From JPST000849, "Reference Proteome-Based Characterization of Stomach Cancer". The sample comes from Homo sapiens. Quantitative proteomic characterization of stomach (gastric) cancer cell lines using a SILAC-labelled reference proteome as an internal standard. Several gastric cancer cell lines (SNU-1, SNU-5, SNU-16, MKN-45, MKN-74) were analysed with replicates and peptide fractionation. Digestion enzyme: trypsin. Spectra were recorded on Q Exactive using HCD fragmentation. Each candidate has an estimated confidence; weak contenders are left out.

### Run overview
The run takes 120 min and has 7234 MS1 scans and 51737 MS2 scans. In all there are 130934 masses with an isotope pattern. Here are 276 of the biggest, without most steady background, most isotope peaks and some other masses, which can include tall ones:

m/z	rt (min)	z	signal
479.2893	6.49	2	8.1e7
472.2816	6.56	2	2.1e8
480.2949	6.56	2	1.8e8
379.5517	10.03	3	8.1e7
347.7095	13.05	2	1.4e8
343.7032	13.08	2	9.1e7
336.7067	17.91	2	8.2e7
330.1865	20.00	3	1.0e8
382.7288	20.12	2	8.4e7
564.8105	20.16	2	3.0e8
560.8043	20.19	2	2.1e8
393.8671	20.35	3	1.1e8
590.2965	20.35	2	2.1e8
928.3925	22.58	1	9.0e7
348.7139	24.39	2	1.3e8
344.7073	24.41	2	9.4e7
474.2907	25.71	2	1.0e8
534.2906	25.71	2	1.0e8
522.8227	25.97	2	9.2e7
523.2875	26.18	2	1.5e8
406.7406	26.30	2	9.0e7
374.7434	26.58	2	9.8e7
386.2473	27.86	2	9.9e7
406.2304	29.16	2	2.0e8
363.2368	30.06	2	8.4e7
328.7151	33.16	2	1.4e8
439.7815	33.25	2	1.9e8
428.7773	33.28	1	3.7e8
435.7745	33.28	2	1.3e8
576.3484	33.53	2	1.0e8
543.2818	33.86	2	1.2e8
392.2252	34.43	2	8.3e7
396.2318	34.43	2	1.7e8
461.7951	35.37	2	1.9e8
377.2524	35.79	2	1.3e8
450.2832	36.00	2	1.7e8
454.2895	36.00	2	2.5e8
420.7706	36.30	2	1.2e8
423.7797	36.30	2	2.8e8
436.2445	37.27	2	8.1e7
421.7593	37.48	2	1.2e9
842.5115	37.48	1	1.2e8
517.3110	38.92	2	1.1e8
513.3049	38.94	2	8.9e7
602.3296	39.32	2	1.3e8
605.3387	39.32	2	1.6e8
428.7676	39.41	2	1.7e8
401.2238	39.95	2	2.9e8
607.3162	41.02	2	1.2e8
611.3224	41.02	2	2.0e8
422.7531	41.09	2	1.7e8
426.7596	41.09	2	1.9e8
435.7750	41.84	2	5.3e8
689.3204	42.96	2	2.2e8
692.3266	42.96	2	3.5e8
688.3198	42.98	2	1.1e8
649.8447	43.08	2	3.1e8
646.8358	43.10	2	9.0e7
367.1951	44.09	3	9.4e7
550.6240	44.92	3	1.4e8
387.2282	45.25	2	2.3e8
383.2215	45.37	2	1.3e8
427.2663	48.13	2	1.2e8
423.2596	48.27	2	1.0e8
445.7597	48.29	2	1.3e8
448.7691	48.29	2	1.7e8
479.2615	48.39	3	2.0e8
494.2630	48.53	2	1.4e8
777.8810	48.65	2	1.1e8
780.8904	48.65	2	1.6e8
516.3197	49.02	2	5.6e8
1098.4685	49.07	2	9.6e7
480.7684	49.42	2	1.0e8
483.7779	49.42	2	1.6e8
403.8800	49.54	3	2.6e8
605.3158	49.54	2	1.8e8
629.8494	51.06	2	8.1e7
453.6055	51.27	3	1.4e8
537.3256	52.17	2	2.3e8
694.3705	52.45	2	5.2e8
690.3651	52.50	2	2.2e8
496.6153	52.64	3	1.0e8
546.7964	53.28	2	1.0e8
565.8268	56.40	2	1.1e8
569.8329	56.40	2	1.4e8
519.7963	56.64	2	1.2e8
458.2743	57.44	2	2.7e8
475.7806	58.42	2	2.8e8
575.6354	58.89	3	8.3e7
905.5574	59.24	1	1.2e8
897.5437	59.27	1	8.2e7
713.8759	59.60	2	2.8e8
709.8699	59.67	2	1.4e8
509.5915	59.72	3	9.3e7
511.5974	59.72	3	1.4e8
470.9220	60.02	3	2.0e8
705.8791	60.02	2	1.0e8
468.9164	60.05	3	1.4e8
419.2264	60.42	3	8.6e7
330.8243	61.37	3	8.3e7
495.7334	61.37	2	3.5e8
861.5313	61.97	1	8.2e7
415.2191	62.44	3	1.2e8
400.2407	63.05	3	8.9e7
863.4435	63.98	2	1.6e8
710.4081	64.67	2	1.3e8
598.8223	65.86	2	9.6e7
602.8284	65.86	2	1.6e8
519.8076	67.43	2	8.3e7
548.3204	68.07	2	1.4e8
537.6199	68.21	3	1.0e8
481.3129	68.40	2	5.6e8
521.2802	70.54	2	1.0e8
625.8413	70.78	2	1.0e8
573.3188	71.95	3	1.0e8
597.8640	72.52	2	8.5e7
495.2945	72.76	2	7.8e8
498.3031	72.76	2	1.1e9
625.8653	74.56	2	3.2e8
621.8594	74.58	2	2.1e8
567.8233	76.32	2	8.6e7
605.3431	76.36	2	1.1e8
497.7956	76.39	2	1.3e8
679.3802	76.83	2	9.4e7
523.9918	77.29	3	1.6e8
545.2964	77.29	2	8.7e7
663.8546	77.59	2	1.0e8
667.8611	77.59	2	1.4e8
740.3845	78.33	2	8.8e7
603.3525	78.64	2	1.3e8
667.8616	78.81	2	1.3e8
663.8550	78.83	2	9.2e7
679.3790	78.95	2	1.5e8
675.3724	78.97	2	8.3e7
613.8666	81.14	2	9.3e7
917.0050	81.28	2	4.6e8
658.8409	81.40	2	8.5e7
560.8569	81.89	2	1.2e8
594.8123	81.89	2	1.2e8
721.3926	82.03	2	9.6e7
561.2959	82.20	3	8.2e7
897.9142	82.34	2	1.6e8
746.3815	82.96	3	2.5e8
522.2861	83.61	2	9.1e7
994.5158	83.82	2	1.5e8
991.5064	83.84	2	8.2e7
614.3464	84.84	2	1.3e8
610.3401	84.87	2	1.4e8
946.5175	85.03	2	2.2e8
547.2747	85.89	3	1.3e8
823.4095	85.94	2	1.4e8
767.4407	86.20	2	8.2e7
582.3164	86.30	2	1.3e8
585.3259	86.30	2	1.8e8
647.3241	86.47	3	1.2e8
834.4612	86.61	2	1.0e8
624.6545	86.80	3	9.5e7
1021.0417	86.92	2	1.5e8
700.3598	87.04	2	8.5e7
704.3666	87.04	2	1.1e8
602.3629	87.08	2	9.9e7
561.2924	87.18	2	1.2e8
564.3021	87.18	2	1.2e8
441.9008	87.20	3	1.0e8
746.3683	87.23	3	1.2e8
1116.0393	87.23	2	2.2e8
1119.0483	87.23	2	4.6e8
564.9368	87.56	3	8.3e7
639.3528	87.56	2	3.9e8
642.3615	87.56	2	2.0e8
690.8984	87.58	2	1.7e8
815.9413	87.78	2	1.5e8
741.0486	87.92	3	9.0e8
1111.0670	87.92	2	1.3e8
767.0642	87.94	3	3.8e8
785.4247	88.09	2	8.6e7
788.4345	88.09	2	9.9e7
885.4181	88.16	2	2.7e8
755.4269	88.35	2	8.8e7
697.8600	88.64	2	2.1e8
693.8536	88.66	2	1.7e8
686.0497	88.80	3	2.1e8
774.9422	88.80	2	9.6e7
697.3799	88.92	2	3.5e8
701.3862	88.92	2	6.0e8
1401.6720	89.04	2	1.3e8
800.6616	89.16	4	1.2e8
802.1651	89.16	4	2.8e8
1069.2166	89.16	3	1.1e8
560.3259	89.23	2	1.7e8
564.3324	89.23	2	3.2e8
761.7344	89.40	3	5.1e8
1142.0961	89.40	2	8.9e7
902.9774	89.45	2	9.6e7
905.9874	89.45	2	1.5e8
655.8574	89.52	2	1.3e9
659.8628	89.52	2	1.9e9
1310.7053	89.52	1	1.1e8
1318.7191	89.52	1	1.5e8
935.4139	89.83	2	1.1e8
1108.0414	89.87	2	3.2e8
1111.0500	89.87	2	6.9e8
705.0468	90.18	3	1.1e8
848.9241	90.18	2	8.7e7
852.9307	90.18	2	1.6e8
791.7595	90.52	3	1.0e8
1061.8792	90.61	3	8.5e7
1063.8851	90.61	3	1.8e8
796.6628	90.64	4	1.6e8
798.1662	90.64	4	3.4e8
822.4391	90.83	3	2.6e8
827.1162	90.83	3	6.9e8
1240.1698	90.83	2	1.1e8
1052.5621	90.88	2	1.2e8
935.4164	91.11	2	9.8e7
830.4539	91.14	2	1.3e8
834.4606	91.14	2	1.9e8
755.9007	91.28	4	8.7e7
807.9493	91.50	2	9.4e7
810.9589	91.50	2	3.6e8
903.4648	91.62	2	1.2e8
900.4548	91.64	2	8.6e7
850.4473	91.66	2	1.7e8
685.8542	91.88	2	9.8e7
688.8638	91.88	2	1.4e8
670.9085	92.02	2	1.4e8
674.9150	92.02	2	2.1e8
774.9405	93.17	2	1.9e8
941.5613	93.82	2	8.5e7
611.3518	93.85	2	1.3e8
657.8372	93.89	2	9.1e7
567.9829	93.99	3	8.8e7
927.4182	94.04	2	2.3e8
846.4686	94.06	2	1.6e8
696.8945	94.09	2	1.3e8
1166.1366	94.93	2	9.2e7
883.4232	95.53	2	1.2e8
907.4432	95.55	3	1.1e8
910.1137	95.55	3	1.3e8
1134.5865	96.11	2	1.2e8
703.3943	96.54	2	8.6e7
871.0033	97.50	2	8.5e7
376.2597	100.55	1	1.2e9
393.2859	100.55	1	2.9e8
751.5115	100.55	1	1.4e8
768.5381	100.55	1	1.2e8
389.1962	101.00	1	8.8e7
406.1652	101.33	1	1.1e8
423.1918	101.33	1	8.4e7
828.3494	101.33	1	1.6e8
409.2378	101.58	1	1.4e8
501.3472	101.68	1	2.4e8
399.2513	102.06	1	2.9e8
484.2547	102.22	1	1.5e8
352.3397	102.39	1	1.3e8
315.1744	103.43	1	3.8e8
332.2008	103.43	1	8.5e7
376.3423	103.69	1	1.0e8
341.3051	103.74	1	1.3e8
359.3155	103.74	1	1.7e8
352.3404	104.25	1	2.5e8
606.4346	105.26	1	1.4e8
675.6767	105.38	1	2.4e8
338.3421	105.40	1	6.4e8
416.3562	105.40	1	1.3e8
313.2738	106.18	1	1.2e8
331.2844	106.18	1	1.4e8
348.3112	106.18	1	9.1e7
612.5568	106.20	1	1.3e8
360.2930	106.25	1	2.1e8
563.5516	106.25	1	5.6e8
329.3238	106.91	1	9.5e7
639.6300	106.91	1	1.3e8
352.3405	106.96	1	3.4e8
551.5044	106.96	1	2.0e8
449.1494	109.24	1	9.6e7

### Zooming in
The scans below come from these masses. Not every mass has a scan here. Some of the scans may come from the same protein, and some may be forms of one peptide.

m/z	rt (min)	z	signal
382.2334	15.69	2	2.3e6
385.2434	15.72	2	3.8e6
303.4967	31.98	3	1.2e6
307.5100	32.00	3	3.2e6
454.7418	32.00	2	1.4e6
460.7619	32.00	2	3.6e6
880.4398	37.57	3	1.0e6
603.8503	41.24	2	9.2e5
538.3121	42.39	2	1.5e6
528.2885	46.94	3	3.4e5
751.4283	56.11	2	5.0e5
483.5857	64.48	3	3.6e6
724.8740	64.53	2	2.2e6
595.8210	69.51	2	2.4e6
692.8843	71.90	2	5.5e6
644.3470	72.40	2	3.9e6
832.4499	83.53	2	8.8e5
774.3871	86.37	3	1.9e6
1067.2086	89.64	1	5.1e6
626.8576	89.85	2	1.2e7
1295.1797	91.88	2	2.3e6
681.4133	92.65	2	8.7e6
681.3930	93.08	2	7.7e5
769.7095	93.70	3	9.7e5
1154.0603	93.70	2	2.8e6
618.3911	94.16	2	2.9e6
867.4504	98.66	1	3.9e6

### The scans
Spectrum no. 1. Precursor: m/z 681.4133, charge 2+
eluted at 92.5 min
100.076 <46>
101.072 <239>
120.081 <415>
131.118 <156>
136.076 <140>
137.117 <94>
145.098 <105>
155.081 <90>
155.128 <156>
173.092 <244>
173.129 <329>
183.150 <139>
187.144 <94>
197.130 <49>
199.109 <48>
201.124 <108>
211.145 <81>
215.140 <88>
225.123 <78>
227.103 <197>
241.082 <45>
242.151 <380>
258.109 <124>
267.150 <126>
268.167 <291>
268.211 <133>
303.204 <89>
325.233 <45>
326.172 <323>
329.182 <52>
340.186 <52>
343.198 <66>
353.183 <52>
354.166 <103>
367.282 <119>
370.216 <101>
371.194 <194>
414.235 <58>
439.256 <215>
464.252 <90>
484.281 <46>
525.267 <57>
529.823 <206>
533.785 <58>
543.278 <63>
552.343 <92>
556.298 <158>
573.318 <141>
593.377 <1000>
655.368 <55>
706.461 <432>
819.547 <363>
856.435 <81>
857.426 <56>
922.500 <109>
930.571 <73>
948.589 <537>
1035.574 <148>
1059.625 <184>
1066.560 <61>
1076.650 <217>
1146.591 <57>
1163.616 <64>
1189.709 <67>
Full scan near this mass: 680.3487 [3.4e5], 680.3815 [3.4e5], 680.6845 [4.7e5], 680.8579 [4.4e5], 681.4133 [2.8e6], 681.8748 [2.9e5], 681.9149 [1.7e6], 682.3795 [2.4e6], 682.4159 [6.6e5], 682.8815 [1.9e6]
Best candidate: ATLQEILPEVLK(+8.01), 99%
Protein: Myb-binding protein 1A (MYBBP1A, Q9BQG0)
Assignments:
imm(Q): 101.072
y1-H2O: 137.117
a2: 145.098
b2-H2O: 155.081
y1: 155.128
b2: 173.092
internal LP-CO: 183.150
internal TL-CO: 187.144
internal TL-H2O: 197.130
internal PE-CO: 199.109
internal LP: 211.145
internal TL: 215.140
internal PE: 227.103
internal LQ: 242.151
internal QE: 258.109
b3-H2O: 268.167
y2: 268.211
internal PEV: 326.172
internal LPE: 340.186
internal TLQ: 343.198
internal LQE-H2O: 353.183
y3: 367.282
internal LQE: 371.194
b4: 414.235
internal LPEV: 439.256
internal LQEI: 484.281
b5-H2O: 525.267
y9-H2O^2: 529.823
b5: 543.278
y5: 593.377
y6: 706.461
y7: 819.547
y8-H2O: 930.571
y8: 948.589
y9-NH3: 1059.625
y9: 1076.650

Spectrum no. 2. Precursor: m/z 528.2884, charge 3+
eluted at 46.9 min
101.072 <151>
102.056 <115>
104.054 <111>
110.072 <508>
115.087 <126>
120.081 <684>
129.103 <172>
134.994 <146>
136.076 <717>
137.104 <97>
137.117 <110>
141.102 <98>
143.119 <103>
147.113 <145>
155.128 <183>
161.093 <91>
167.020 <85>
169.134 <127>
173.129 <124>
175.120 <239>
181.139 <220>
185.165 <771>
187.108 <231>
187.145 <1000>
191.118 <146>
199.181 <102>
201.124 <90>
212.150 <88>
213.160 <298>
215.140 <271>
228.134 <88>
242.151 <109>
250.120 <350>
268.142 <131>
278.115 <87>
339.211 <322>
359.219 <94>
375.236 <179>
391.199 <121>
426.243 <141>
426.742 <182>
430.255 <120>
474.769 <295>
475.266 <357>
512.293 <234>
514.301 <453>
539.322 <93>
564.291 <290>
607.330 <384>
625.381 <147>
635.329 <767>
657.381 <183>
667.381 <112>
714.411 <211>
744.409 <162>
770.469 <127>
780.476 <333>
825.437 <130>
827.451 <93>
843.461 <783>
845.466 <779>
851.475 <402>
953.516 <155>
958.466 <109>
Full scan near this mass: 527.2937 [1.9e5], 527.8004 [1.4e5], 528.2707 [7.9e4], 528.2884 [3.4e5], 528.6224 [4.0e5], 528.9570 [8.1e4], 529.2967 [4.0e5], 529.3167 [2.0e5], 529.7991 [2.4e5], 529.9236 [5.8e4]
Best candidate: (-17.03)-QRPAAGAPPELHSLR, 99%
Protein: Protein Hook homolog 2 (HOOK2, Q96ED9)
Assignments:
imm(Q): 101.072
imm(E): 102.056
imm(H): 110.072
y1: 175.120
b2: 268.142
y3: 375.236
y7^2: 426.243
y8^2: 474.769
y4: 512.293
b6: 564.291
a7: 607.330
y5: 625.381
b7: 635.329
y7: 851.475

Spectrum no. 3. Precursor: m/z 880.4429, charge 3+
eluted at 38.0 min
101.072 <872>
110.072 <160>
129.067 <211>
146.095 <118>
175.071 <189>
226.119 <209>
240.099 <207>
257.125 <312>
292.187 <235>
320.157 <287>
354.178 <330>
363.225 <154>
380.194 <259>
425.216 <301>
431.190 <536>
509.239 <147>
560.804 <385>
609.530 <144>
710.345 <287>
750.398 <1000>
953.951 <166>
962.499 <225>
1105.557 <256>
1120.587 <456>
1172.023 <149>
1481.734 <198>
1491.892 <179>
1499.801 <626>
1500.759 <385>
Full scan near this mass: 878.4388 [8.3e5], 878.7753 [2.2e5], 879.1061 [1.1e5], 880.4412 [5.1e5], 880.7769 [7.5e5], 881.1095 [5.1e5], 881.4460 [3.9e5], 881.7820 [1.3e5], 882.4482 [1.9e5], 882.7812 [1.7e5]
Best candidate: SSQQPSTPQQAPPGQPQQGTFVAHK(+8.01), 90%
Protein: Zinc finger CCCH domain-containing protein 18 (ZC3H18, Q86VM9)
Assignments:
imm(Q): 101.072
imm(H): 110.072
b2: 175.071
internal QP: 226.119
internal QQ: 257.125
y2: 292.187
internal QQP: 354.178
y3: 363.225
internal PPGQ: 380.194
internal PQQA: 425.216
b4: 431.190
y10^2: 560.804
y14^2: 750.398
y18^2: 962.499
y14: 1499.801

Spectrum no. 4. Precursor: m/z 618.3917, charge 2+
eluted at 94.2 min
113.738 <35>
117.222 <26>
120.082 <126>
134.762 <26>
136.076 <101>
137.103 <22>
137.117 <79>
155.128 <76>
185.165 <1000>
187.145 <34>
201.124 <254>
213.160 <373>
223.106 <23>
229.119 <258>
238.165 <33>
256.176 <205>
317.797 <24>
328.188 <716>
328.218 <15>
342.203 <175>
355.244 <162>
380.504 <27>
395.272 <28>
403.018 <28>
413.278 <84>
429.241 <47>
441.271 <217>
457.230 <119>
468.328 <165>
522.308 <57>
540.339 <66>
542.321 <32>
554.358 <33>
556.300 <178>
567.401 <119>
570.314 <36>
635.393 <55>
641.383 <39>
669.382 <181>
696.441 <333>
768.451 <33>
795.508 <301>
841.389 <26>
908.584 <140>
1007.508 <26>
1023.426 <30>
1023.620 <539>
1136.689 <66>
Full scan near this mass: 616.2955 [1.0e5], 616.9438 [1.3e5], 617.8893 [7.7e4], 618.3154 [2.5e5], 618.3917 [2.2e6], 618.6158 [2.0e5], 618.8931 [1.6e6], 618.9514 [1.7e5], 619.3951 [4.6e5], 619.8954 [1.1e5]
Best candidate: VLDLVEVLVTK(+8.01), 99%
Protein: Myb-binding protein 1A (MYBBP1A, Q9BQG0)
Assignments:
y1-H2O: 137.117
y1: 155.128
a2: 185.165
internal VT: 201.124
b2: 213.160
internal LD: 229.119
y2-H2O: 238.165
y2: 256.176
b3: 328.188
internal LDL: 342.203
y3: 355.244
a4: 413.278
b4: 441.271
internal DLVE: 457.230
y4: 468.328
b5: 540.339
y5: 567.401
b6: 669.382
y6: 696.441
b7: 768.451
y7: 795.508
y8: 908.584
y9: 1023.620

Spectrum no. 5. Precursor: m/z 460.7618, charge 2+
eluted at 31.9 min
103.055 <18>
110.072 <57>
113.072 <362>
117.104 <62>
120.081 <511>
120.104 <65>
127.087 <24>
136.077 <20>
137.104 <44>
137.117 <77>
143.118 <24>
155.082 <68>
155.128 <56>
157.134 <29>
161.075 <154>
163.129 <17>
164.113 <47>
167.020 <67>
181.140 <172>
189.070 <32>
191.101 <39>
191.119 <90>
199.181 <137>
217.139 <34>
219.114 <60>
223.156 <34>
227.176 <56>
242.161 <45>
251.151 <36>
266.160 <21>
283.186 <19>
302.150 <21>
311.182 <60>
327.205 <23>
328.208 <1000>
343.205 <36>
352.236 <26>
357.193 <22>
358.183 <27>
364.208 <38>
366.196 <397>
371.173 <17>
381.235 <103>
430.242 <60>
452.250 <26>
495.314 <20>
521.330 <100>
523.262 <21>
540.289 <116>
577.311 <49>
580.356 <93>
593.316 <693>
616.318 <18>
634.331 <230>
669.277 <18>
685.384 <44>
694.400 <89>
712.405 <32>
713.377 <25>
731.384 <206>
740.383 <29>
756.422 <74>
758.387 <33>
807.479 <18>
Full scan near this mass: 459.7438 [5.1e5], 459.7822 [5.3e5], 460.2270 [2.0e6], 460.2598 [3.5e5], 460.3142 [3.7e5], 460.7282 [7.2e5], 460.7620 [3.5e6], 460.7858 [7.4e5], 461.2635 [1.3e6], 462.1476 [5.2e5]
Best candidate: FAR(+6.02)PDFR(+6.02), 98%
Protein: PRA1 family protein 3 (ARL6IP5, O75915)
Assignments:
imm(F): 120.081
y1-H2O: 163.129
y1-NH3: 164.113
y1: 181.140
a2: 191.119
b2: 219.114
y2-NH3: 311.182
y2: 328.208
b3-NH3: 364.208
b3: 381.235
parent-NH3^2: 452.250
y4-NH3: 523.262
y4: 540.289
b5: 593.316
y5-NH3: 685.384
b6: 740.383
y6-NH3: 756.422

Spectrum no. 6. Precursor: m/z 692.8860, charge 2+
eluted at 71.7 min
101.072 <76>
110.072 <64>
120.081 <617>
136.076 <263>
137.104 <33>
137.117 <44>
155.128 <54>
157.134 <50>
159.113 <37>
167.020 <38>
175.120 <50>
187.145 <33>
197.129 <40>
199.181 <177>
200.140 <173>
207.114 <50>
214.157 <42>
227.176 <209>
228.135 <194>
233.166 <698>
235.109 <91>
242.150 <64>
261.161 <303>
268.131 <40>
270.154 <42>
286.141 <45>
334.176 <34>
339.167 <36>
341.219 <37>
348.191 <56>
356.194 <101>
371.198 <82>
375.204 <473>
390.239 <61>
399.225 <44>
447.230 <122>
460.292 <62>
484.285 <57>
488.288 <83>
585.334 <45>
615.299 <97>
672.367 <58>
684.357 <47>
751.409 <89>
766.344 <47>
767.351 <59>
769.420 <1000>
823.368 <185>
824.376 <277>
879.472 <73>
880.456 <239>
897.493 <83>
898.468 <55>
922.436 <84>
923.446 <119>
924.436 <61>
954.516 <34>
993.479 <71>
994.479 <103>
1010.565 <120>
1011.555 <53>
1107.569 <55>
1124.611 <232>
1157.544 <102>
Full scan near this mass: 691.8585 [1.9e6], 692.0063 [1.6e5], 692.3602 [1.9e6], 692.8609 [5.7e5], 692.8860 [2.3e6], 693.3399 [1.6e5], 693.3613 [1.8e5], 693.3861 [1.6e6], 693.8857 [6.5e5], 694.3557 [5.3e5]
Best candidate: FINLQPSTLTDK(+8.01), 99%
Protein: Outer mitochondrial transmembrane helix translocase (ATAD1, Q8NBU5)
Assignments:
imm(Q): 101.072
imm(F): 120.081
y1-H2O: 137.117
y1: 155.128
internal IN-CO: 200.140
internal LQ-CO: 214.157
internal IN: 228.135
a2: 233.166
internal LQ: 242.150
b2: 261.161
internal PST-H2O: 268.131
y2: 270.154
internal PST: 286.141
internal INL: 341.219
internal NLQ: 356.194
y3: 371.198
b3: 375.204
internal PSTL: 399.225
a4: 460.292
y4: 484.285
b4: 488.288
y5: 585.334
internal PSTLTD: 615.299
y6: 672.367
y7-H2O: 751.409
y7: 769.420
y8-H2O: 879.472
y8-NH3: 880.456
y9: 1010.565
y10: 1124.611

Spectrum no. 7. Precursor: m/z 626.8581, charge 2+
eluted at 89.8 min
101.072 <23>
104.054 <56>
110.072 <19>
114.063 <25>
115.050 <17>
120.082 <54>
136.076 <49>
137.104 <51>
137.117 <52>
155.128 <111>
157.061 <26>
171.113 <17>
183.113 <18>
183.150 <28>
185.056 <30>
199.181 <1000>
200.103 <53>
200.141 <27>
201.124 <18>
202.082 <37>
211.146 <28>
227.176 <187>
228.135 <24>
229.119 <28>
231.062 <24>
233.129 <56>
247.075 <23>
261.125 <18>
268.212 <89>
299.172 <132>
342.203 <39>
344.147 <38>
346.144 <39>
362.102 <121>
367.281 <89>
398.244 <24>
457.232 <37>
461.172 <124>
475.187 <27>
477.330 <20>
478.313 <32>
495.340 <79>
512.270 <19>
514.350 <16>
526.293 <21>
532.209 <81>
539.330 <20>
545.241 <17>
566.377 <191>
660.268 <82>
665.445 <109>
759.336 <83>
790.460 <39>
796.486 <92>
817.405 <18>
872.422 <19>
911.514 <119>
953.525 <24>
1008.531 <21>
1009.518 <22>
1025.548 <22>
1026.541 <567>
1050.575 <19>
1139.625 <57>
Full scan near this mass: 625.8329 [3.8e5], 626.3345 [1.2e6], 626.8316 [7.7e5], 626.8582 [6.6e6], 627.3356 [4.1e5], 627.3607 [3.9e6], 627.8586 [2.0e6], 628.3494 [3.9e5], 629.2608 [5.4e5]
Best candidate: LIDDMVAQVLK(+8.01), 99%
Protein: Isocitrate dehydrogenase [NADP], mitochondrial (IDH2, P48735)
Assignments:
imm(Q): 101.072
imm(M): 104.054
y1-H2O: 137.117
y1: 155.128
internal VA: 171.113
a2: 199.181
internal AQ: 200.103
internal QV-CO: 200.141
internal ID-CO: 201.124
b2: 227.176
internal QV: 228.135
internal ID: 229.119
internal DD: 231.062
internal DM: 247.075
y2: 268.212
internal VAQ: 299.172
b3: 342.203
internal IDD: 344.147
internal DMV: 346.144
internal DDM: 362.102
y3: 367.281
internal VAQV: 398.244
b4: 457.232
internal DDMV: 461.172
internal IDDM: 475.187
y4-H2O: 477.330
y4-NH3: 478.313
y4: 495.340
y5: 566.377
y6: 665.445
y7: 796.486
y8: 911.514
y9-H2O: 1008.531
y9-NH3: 1009.518
y9: 1026.541
y10: 1139.625

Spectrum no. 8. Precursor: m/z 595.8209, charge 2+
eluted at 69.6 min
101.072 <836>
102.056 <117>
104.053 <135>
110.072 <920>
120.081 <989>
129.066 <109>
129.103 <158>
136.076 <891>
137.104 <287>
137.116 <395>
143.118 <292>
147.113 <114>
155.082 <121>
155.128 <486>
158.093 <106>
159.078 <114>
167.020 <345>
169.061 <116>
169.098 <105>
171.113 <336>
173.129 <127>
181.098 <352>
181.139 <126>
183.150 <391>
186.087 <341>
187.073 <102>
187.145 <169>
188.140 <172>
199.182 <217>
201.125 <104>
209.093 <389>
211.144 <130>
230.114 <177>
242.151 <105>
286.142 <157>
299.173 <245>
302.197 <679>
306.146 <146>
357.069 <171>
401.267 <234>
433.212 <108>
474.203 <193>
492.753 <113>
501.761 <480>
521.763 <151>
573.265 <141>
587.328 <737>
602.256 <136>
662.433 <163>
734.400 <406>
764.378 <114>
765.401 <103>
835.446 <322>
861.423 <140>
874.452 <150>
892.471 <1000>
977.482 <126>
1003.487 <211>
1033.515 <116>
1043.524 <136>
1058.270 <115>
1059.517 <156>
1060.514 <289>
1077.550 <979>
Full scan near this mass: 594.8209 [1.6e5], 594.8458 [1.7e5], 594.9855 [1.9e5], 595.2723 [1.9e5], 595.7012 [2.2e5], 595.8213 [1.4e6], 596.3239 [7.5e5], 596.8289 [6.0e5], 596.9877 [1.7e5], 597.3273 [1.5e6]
Best candidate: IGQGTFGEVFK(+8.01), 99%
Protein: Cyclin-dependent kinase 9 (CDK9, P50750)
Assignments:
imm(Q): 101.072
imm(E): 102.056
imm(F): 120.081
y1-H2O: 137.116
a2: 143.118
y1: 155.128
internal GQ-CO: 158.093
internal GT: 159.078
internal GE-H2O: 169.061
b2: 171.113
internal GQ: 186.087
internal GE: 187.073
internal GEV: 286.142
b3: 299.173
y2: 302.197
internal GTF: 306.146
y3: 401.267
internal FGEV: 433.212
y9-H2O^2: 501.761
y5: 587.328
y6: 734.400
y7: 835.446
y8-H2O: 874.452
y8: 892.471
y10-NH3: 1060.514
y10: 1077.550

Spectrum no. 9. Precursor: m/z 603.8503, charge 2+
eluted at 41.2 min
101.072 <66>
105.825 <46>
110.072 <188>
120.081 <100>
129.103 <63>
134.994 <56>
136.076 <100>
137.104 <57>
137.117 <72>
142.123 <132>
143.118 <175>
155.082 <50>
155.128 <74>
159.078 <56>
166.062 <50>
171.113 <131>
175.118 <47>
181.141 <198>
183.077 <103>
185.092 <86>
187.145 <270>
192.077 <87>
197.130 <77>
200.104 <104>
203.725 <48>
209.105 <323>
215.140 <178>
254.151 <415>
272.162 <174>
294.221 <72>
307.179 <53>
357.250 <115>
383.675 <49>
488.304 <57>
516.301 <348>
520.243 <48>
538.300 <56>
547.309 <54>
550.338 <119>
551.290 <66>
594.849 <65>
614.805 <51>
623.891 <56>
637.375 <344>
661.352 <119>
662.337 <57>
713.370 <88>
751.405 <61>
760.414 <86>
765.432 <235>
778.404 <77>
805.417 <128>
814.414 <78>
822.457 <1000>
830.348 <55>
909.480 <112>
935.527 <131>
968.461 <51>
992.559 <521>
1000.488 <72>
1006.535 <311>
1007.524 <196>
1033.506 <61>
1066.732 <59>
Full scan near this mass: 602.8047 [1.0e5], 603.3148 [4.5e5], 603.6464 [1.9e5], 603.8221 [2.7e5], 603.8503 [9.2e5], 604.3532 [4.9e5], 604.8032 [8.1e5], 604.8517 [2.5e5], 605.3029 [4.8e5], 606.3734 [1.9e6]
Best candidate: LTGLGQSNAALR(+6.02), 99%
Protein: Golgin subfamily A member 3 (GOLGA3, Q08378)
Assignments:
imm(Q): 101.072
internal GL-CO: 143.118
internal TG: 159.078
internal GL: 171.113
y1: 181.141
a2: 187.145
b2-H2O: 197.130
b2: 215.140
b3-H2O: 254.151
b3: 272.162
y2: 294.221
y11-H2O^2: 538.300
y11^2: 547.309
y5: 550.338
parent-H2O^2: 594.849
y6: 637.375
y7: 765.432
y8-NH3: 805.417
y8: 822.457
y9: 935.527
y10: 992.559

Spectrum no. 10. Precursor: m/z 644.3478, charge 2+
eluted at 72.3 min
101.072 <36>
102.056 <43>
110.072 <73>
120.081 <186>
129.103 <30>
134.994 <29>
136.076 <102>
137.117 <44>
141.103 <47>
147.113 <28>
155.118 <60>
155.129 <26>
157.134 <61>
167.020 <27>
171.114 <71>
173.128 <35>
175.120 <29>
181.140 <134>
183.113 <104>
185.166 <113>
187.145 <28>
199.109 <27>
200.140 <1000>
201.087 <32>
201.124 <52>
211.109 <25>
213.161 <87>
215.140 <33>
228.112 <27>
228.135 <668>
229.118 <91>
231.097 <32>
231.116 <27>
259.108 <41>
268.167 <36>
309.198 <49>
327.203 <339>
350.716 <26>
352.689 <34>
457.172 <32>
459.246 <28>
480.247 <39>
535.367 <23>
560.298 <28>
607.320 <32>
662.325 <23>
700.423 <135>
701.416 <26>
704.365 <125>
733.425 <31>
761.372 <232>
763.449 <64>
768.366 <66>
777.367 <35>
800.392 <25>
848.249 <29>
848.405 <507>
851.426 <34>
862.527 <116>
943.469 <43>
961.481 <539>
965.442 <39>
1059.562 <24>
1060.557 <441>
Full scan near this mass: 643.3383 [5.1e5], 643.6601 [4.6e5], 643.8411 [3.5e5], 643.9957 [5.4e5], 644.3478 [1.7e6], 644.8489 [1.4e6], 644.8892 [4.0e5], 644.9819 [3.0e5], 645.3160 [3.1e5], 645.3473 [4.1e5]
Best candidate: NIVLSGGSTMFR(+6.02), 99%
Protein: Actin-related protein 3 (ACTR3, P61158)
Assignments:
imm(F): 120.081
internal LS-CO: 173.128
y1: 181.140
internal LS-H2O: 183.113
internal IV-CO: 185.166
a2: 200.140
internal LS: 201.124
b2-NH3: 211.109
internal IV: 213.161
b2: 228.135
b3: 327.203
y3: 459.246
y4: 560.298
y7: 761.372
y8: 848.405
y9: 961.481
y10: 1060.557

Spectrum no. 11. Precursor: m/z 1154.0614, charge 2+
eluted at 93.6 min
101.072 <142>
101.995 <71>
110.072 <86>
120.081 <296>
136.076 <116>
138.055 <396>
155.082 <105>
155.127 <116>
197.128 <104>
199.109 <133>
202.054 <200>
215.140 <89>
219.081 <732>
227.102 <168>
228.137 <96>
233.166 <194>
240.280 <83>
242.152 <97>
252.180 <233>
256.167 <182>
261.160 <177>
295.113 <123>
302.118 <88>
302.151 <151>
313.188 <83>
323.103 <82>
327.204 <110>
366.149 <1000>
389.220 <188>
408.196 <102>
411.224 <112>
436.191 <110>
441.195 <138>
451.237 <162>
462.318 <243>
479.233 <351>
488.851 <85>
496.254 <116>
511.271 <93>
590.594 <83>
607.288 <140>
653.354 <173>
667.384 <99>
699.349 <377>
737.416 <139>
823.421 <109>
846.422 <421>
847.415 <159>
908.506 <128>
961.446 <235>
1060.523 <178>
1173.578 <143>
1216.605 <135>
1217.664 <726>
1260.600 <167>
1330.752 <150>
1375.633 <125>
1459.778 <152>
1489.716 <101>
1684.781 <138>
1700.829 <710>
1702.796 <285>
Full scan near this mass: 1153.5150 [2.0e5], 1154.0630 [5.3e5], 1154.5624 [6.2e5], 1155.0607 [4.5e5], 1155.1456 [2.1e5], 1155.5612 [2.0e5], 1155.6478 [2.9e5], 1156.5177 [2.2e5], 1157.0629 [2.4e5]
Best candidate: AM(+15.99)FLQPDLDSLVDFSTNNQK(+8.01), 99%
Protein: Myb-binding protein 1A (MYBBP1A, Q9BQG0)
Assignments:
imm(Q): 101.072
imm(F): 120.081
b2-CH4SO: 155.082
y1: 155.127
b2: 219.081
internal FL-CO: 233.166
internal LQ: 242.152
internal FL: 261.160
internal M(+15.99)F: 295.113
b3-CH4SO: 302.151
b3: 366.149
internal FLQ: 389.220
internal M(+15.99)FL: 408.196
a4: 451.237
b4: 479.233
y4: 511.271
b5: 607.288
y6: 699.349
y7: 846.422
y8: 961.446
y9: 1060.523
y15: 1700.829

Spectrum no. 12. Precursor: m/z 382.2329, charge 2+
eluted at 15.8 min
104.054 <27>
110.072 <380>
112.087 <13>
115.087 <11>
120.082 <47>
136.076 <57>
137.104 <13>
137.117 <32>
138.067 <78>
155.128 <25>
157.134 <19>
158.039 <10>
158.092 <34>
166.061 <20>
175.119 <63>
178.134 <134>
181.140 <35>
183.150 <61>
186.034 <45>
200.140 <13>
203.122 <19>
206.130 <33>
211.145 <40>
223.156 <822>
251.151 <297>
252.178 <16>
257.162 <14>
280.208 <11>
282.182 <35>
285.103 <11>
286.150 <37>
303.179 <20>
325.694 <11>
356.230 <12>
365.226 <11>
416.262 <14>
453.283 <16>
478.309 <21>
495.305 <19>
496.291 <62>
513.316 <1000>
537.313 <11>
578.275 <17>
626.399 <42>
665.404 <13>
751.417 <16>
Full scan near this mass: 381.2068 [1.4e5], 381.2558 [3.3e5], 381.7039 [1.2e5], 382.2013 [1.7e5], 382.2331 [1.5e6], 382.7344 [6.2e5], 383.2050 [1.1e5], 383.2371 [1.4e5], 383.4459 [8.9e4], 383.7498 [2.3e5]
Best candidate: HIPIAGR, 95%; else HLPLAGR, 5%
The I/L forms fit the peaks equally well.
Protein: Actin-related protein 3 (ACTR3, P61158) (or a close relative)
Assignments (best match):
imm(H): 110.072
imm(R-NH3): 112.087
y1-NH3: 158.092
y1: 175.119
internal IP-CO: 183.150
internal IP: 211.145
a2: 223.156
b2: 251.151
y5^2: 257.162
internal PIA: 282.182
y3-NH3: 286.150
y3: 303.179
y4: 416.262
y5-NH3: 496.291
y5: 513.316
y6: 626.399

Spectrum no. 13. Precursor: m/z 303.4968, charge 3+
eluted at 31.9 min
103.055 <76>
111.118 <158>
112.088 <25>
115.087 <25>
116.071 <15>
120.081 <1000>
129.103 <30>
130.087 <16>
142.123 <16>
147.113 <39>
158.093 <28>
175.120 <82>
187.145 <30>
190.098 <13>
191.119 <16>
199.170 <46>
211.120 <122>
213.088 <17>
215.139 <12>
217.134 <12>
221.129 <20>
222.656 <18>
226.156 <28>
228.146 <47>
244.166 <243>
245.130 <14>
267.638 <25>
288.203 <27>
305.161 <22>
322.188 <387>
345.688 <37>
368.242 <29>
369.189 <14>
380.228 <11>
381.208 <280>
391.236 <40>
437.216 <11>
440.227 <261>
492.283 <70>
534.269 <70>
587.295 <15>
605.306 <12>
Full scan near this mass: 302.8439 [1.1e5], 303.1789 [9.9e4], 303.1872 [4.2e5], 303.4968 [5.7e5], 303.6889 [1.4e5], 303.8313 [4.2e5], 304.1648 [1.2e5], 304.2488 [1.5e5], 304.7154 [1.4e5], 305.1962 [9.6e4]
Best candidate: FARPDFR, 99%
Protein: PRA1 family protein 3 (ARL6IP5, O75915)
Assignments:
imm(R-NH3): 112.088
imm(F): 120.081
y1-NH3: 158.093
y1: 175.120
a2: 191.119
internal PD: 213.088
internal AR: 228.146
y4^2: 267.638
y2-NH3: 305.161
y2: 322.188
y5^2: 345.688
internal RPD: 369.189
y6^2: 381.208
y3: 437.216
internal ARPD: 440.227
y4: 534.269
b5: 587.295

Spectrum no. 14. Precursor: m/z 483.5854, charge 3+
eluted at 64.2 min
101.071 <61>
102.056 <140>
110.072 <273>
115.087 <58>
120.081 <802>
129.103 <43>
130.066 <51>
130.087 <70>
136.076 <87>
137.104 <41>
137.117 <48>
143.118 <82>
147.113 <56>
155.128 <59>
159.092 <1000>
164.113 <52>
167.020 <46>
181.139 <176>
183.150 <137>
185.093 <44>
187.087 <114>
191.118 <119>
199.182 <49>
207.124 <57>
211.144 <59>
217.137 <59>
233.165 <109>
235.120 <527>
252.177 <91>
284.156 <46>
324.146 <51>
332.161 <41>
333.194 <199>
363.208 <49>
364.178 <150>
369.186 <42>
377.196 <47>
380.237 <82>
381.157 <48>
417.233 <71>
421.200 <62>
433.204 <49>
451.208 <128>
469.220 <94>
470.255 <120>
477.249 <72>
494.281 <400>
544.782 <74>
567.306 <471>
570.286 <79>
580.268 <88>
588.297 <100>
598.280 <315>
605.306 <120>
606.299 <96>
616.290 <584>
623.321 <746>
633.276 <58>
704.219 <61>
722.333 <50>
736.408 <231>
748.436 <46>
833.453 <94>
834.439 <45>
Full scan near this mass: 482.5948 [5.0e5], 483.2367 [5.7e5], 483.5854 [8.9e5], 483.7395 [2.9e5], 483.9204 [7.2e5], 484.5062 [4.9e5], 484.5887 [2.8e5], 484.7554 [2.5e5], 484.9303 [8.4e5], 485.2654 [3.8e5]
Best candidate: HPFSFPLENQAR(+6.02), 99%
Protein: Myb-binding protein 1A (MYBBP1A, Q9BQG0)
Assignments:
imm(Q): 101.071
imm(E): 102.056
imm(H): 110.072
imm(F): 120.081
y1-NH3: 164.113
y1: 181.139
internal PL-CO: 183.150
a2: 207.124
internal PL: 211.144
b2: 235.120
y2: 252.177
internal PFS: 332.161
y3-NH3: 363.208
b3-H2O: 364.178
y3: 380.237
y7^2: 417.233
b4-H2O: 451.208
b4: 469.220
y4-NH3: 477.249
y4: 494.281
a5: 588.297
b5-H2O: 598.280
y5-H2O: 605.306
y5-NH3: 606.299
b5: 616.290
y5: 623.321
y6: 736.408
y7: 833.453

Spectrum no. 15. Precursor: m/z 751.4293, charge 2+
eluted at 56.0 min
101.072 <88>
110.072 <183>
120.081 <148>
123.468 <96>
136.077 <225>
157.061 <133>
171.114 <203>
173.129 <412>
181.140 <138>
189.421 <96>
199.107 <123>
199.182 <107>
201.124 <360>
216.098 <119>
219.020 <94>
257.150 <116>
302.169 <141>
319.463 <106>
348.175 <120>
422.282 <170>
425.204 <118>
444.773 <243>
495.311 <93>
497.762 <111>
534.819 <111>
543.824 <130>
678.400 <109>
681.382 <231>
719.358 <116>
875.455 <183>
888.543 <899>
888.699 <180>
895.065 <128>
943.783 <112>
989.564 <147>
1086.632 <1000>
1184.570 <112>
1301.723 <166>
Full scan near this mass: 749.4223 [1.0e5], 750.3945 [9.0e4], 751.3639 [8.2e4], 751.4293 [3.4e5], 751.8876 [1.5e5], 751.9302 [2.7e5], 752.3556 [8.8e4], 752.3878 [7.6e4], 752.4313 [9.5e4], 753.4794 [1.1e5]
Best candidate: SLTNPTPIQQQLR(+6.02), 99%
Protein: Ras GTPase-activating protein nGAP (RASAL2, Q9UJF2)
Assignments:
imm(Q): 101.072
internal PT-CO: 171.114
a2: 173.129
y1: 181.140
internal PT: 199.107
b2: 201.124
internal TN: 216.098
b3: 302.169
y3: 422.282
y7^2: 444.773
y9-H2O^2: 534.819
y9^2: 543.824
y5: 678.400
y7: 888.543
y9: 1086.632
y11: 1301.723

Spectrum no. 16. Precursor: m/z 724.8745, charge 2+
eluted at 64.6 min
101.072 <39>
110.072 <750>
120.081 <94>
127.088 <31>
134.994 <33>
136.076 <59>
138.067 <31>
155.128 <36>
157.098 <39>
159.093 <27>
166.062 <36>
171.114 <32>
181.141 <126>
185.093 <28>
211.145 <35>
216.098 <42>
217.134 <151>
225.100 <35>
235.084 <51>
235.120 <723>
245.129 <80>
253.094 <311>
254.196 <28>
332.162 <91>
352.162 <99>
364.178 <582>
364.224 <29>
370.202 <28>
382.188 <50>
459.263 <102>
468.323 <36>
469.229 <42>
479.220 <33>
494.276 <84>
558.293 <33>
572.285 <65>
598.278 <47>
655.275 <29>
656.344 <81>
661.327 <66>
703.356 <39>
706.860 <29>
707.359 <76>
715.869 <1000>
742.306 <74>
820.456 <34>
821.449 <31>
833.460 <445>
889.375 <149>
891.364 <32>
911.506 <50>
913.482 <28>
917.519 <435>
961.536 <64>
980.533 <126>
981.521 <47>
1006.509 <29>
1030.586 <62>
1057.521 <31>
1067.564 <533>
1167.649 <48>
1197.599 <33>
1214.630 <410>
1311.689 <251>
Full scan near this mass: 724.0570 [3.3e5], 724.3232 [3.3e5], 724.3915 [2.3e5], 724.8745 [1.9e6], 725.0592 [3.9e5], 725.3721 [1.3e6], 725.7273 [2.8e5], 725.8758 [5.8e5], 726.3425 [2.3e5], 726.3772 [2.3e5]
Same neutral mass as scan 14, in a different charge state and at about the same time. The peaks in common include scan 14's b2, y1, y4 and y7.
Best candidate: HPFSFPLENQAR(+6.02), 99%
Protein: Myb-binding protein 1A (MYBBP1A, Q9BQG0)
Assignments:
imm(Q): 101.072
imm(H): 110.072
imm(F): 120.081
y1: 181.141
internal PL: 211.145
internal PF-CO: 217.134
b2: 235.120
internal PF: 245.129
internal PFS: 332.162
b3-H2O: 364.178
b3: 382.188
b8-H2O^2: 469.229
y4: 494.276
b5-H2O: 598.278
y11^2: 656.344
parent-H2O^2: 715.869
y7: 833.460
y8: 980.533
y9: 1067.564
y10-NH3: 1197.599
y10: 1214.630
y11: 1311.689

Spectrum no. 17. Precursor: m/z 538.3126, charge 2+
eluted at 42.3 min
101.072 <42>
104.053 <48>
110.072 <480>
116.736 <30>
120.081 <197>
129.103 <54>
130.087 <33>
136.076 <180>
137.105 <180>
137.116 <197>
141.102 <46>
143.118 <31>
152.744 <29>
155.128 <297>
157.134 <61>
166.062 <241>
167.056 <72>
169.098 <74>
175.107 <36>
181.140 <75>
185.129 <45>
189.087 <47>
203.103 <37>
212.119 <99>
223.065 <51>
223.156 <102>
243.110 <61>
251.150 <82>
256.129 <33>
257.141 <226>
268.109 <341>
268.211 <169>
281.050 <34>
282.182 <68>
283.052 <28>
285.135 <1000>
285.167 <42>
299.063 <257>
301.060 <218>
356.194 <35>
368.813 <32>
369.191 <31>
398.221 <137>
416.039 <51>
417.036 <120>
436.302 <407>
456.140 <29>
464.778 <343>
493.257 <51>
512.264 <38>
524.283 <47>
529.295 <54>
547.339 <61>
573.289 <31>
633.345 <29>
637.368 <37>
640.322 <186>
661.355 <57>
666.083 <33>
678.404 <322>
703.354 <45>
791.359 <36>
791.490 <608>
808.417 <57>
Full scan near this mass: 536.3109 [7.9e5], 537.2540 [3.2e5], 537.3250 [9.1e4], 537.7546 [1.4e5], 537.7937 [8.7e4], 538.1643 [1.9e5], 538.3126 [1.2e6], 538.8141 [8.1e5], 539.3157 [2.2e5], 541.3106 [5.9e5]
Best candidate: FHINQPALK(+8.01), 99%
Protein: Outer mitochondrial transmembrane helix translocase (ATAD1, Q8NBU5)
Assignments:
imm(Q): 101.072
imm(H): 110.072
imm(F): 120.081
y1-H2O: 137.116
internal PA-CO: 141.102
y1: 155.128
internal AL-CO: 157.134
internal PA: 169.098
internal AL: 185.129
internal HI-CO: 223.156
internal NQ: 243.110
internal HI: 251.150
a2: 257.141
y2: 268.211
internal PAL: 282.182
b2: 285.135
internal INQ: 356.194
b6^2: 369.191
b3: 398.221
y4: 436.302
y8^2: 464.778
internal HINQ: 493.257
b4: 512.264
y5-NH3: 547.339
b5: 640.322
y6: 678.404
y7: 791.490
b7: 808.417

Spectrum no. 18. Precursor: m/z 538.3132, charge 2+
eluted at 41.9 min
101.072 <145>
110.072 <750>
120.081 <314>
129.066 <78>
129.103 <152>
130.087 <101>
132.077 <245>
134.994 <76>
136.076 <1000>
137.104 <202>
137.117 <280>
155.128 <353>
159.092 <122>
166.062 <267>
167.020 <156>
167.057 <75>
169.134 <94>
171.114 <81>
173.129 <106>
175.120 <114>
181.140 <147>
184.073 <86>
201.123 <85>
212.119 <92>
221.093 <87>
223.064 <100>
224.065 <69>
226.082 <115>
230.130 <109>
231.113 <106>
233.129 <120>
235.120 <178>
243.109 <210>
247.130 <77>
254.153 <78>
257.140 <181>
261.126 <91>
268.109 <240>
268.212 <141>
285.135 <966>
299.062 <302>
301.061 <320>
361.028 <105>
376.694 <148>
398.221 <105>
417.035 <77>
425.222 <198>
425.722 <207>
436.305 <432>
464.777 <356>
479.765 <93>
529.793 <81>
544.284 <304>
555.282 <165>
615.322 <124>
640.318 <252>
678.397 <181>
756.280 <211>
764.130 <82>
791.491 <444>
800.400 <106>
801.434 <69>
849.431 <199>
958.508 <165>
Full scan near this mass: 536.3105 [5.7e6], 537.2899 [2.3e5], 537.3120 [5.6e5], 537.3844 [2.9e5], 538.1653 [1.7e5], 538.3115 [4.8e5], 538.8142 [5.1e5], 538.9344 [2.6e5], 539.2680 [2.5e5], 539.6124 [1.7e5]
The same precursor as scan 17 and at about the same time. Shared peaks include scan 17's b3, b5, y1, y2, y4, y6, y7 and y8^2.
Best candidate: FHINQPALK(+8.01), 99%
Protein: Outer mitochondrial transmembrane helix translocase (ATAD1, Q8NBU5)
Assignments:
imm(Q): 101.072
imm(H): 110.072
imm(F): 120.081
y1-H2O: 137.117
y1: 155.128
a2: 257.140
y2: 268.212
b2: 285.135
b3: 398.221
y4: 436.305
y8^2: 464.777
parent-NH3^2: 529.793
b5: 640.318
y6: 678.397
y7: 791.491

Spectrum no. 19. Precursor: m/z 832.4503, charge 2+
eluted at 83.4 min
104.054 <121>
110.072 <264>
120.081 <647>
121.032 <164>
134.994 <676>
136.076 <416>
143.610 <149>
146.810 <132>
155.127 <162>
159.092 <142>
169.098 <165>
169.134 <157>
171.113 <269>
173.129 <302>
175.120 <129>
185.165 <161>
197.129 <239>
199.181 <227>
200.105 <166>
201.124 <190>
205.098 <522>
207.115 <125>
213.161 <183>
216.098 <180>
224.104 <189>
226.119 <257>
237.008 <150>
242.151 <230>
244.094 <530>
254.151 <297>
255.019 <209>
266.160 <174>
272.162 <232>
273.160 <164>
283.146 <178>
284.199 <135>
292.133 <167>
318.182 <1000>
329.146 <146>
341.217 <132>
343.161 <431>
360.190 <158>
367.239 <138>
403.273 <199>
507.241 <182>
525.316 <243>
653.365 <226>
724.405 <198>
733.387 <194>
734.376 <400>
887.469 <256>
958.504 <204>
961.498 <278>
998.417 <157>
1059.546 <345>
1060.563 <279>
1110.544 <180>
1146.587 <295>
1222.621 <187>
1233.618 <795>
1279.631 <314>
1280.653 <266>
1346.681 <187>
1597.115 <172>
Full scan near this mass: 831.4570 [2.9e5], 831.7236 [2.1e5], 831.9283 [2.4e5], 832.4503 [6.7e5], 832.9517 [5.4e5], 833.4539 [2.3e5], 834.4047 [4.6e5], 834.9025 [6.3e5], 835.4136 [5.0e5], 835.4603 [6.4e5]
Best candidate: FGLISSTAYAQEIQK(+8.01), 90%
Protein: Nuclear factor interleukin-3-regulated protein (NFIL3, Q16649)
Assignments:
imm(F): 120.081
imm(Y): 136.076
y1: 155.127
b2: 205.098
y2-NH3: 266.160
b3: 318.182
internal AQE: 329.146
y4: 525.316
y5: 653.365
y6: 724.405
y7: 887.469
y8: 958.504
y9: 1059.546
y10: 1146.587
y11: 1233.618
y12: 1346.681

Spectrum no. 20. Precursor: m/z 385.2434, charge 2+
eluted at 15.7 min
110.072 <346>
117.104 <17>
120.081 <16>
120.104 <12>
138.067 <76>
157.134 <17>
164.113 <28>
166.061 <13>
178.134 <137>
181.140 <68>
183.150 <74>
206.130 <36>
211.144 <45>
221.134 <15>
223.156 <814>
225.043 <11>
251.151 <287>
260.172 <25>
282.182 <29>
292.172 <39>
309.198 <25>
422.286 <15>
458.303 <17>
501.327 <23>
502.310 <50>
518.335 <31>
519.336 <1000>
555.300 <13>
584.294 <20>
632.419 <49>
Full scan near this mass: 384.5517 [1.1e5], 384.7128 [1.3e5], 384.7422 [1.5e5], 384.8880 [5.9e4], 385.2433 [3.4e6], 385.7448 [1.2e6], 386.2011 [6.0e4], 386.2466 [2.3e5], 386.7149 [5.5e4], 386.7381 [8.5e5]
Relative to scan 12, the neutral mass is about 6.02 Da heavier. Recurring here: scan 12's b2. Shifted by that mass, divided by the ion's charge: that scan's y1 to 181.140, y3 to 309.198, y4 to 422.286, y5 to 519.336, y5^2 to 260.172.
Best candidate: HIPIAGR(+6.02), 95%
Protein: Actin-related protein 3 (ACTR3, P61158) (or a close relative)
Assignments:
imm(H): 110.072
y1-NH3: 164.113
y1: 181.140
internal IP-CO: 183.150
internal IP: 211.144
y2-NH3: 221.134
a2: 223.156
b2: 251.151
y5^2: 260.172
internal PIA: 282.182
y3-NH3: 292.172
y3: 309.198
y4: 422.286
y5-NH3: 502.310
y5: 519.336
y6: 632.419

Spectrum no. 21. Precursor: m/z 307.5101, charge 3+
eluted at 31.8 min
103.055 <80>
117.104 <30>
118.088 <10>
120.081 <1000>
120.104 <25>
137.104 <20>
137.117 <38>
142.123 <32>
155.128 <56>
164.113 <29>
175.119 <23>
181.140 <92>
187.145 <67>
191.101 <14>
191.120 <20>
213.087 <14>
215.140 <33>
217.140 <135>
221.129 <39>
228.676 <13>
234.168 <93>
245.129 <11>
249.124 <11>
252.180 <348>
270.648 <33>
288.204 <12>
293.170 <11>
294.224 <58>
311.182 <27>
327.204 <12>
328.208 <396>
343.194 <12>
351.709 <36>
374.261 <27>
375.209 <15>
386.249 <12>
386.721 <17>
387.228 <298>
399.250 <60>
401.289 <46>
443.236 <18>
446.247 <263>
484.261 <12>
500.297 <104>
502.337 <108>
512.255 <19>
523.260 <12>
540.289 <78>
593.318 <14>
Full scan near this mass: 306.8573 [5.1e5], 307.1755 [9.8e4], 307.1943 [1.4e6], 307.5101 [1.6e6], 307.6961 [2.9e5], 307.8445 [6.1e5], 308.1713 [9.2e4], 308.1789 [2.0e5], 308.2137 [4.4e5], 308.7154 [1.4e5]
The same neutral mass as scan 5, at another charge and at about the same time. The peaks in common include scan 5's b5, y1, y2 and y4.
Best candidate: FAR(+6.02)PDFR(+6.02), 99%
Protein: PRA1 family protein 3 (ARL6IP5, O75915)
Assignments:
imm(F): 120.081
y1-NH3: 164.113
y1: 181.140
b3^2: 191.120
internal PD: 213.087
internal AR(+6.02): 234.168
y4^2: 270.648
y2-NH3: 311.182
y2: 328.208
y5-NH3^2: 343.194
y5^2: 351.709
internal R(+6.02)PD: 375.209
y6^2: 387.228
y3: 443.236
internal AR(+6.02)PD: 446.247
y4-NH3: 523.260
y4: 540.289
b5: 593.318

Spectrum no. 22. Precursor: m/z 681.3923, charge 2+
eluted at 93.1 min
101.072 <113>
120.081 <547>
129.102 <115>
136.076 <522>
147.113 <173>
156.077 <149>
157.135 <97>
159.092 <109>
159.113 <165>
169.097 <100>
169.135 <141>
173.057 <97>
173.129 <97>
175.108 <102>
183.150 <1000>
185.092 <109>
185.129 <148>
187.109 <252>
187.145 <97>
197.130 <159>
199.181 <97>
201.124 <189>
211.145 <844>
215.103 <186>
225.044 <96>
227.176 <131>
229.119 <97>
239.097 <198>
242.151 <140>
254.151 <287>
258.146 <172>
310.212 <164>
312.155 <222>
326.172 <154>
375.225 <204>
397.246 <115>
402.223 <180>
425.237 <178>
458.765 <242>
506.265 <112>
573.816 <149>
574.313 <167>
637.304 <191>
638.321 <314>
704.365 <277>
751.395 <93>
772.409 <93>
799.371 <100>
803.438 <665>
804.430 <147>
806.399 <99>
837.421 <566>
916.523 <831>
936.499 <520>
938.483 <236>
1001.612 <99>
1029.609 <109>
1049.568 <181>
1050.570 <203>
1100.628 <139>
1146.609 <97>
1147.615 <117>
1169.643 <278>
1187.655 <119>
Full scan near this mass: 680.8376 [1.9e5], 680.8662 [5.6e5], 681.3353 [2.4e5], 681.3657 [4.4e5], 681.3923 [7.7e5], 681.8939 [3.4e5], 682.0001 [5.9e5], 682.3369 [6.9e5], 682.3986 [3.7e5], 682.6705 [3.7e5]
Best candidate: ER(+6.02)TPVDVILASVG, 99%
Protein: Coatomer subunit gamma-2 (COPG2, Q9UBF2)
Assignments:
y2: 175.108
internal ASV: 258.146
internal PVD: 312.155
b7^2: 402.223
b8^2: 458.765
b6: 704.365
b7: 803.438
b8: 916.523
a9: 1001.612
b9: 1029.609

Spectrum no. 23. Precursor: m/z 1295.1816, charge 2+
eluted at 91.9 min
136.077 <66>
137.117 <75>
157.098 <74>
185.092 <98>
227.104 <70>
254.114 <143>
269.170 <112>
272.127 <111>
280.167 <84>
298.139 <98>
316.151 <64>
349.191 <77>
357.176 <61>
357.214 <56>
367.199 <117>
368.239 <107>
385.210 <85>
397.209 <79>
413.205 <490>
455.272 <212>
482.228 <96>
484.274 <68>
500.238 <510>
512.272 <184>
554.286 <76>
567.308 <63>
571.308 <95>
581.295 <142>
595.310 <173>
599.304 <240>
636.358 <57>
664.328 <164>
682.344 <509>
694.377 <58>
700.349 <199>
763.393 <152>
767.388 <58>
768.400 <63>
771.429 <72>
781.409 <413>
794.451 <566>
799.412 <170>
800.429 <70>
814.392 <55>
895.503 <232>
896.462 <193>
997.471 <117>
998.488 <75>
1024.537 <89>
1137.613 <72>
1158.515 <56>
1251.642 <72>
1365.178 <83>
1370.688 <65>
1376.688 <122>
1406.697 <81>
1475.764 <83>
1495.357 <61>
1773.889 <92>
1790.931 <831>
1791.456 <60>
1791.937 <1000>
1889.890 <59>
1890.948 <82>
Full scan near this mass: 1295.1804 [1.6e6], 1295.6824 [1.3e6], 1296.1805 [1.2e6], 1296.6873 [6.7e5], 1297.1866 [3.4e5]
Best candidate: none found

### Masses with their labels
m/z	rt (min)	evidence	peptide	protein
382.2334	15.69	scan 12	HIPIAGR	ACTR3 (or a close relative)
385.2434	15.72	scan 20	HIPIAGR(+6.02)	ACTR3 (or a close relative)
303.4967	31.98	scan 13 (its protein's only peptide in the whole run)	FARPDFR	ARL6IP5 (rests on one peptide)
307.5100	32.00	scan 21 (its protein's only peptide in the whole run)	FAR(+6.02)PDFR(+6.02)	ARL6IP5 (rests on one peptide)
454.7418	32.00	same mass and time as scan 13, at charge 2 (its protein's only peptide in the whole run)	FARPDFR	ARL6IP5 (rests on one peptide)
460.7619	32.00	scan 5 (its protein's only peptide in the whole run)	FAR(+6.02)PDFR(+6.02)	ARL6IP5 (rests on one peptide)
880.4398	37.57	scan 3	SSQQPSTPQQAPPGQPQQGTFVAHK(+8.01)	ZC3H18
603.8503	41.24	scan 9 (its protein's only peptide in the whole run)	LTGLGQSNAALR(+6.02)	GOLGA3 (rests on one peptide)
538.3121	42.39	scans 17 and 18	FHINQPALK(+8.01)	ATAD1
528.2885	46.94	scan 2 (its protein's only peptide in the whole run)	(-17.03)-QRPAAGAPPELHSLR	HOOK2 (rests on one peptide)
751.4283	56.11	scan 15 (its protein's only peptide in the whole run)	SLTNPTPIQQQLR(+6.02)	RASAL2 (rests on one peptide)
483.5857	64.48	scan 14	HPFSFPLENQAR(+6.02)	MYBBP1A
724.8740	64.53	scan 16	HPFSFPLENQAR(+6.02)	MYBBP1A
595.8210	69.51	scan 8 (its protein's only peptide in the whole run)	IGQGTFGEVFK(+8.01)	CDK9 (rests on one peptide)
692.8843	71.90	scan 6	FINLQPSTLTDK(+8.01)	ATAD1
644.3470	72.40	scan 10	NIVLSGGSTMFR(+6.02)	ACTR3
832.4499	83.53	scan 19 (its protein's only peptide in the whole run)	FGLISSTAYAQEIQK(+8.01)	NFIL3 (rests on one peptide)
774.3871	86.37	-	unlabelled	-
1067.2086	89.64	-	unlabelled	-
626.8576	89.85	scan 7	LIDDMVAQVLK(+8.01)	IDH2
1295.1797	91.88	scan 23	unlabelled	-
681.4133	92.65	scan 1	ATLQEILPEVLK(+8.01)	MYBBP1A
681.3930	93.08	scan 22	ER(+6.02)TPVDVILASVG	COPG2
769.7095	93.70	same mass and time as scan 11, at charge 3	AM(+15.99)FLQPDLDSLVDFSTNNQK(+8.01)	MYBBP1A
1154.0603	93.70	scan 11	AM(+15.99)FLQPDLDSLVDFSTNNQK(+8.01)	MYBBP1A
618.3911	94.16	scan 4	VLDLVEVLVTK(+8.01)	MYBBP1A
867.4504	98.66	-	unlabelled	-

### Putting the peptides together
- Scans 1, 4, 11, 14 and 16: 4 peptides of Myb-binding protein 1A (MYBBP1A, Q9BQG0). These scans cover residues 191-202, 412-431, 499-510 and 828-838 of its 1328 residues.
- Scans 6, 17 and 18: 2 peptides of Outer mitochondrial transmembrane helix translocase (ATAD1, Q8NBU5). These scans cover residues 154-165 and 255-263 of its 361 residues.
- Scans 10, 12 and 20: 2 peptides of Actin-related protein 3 (ACTR3, P61158). These scans cover residues 192-198 and 318-329 of its 418 residues. 1 of the peptides could also come from a close relative.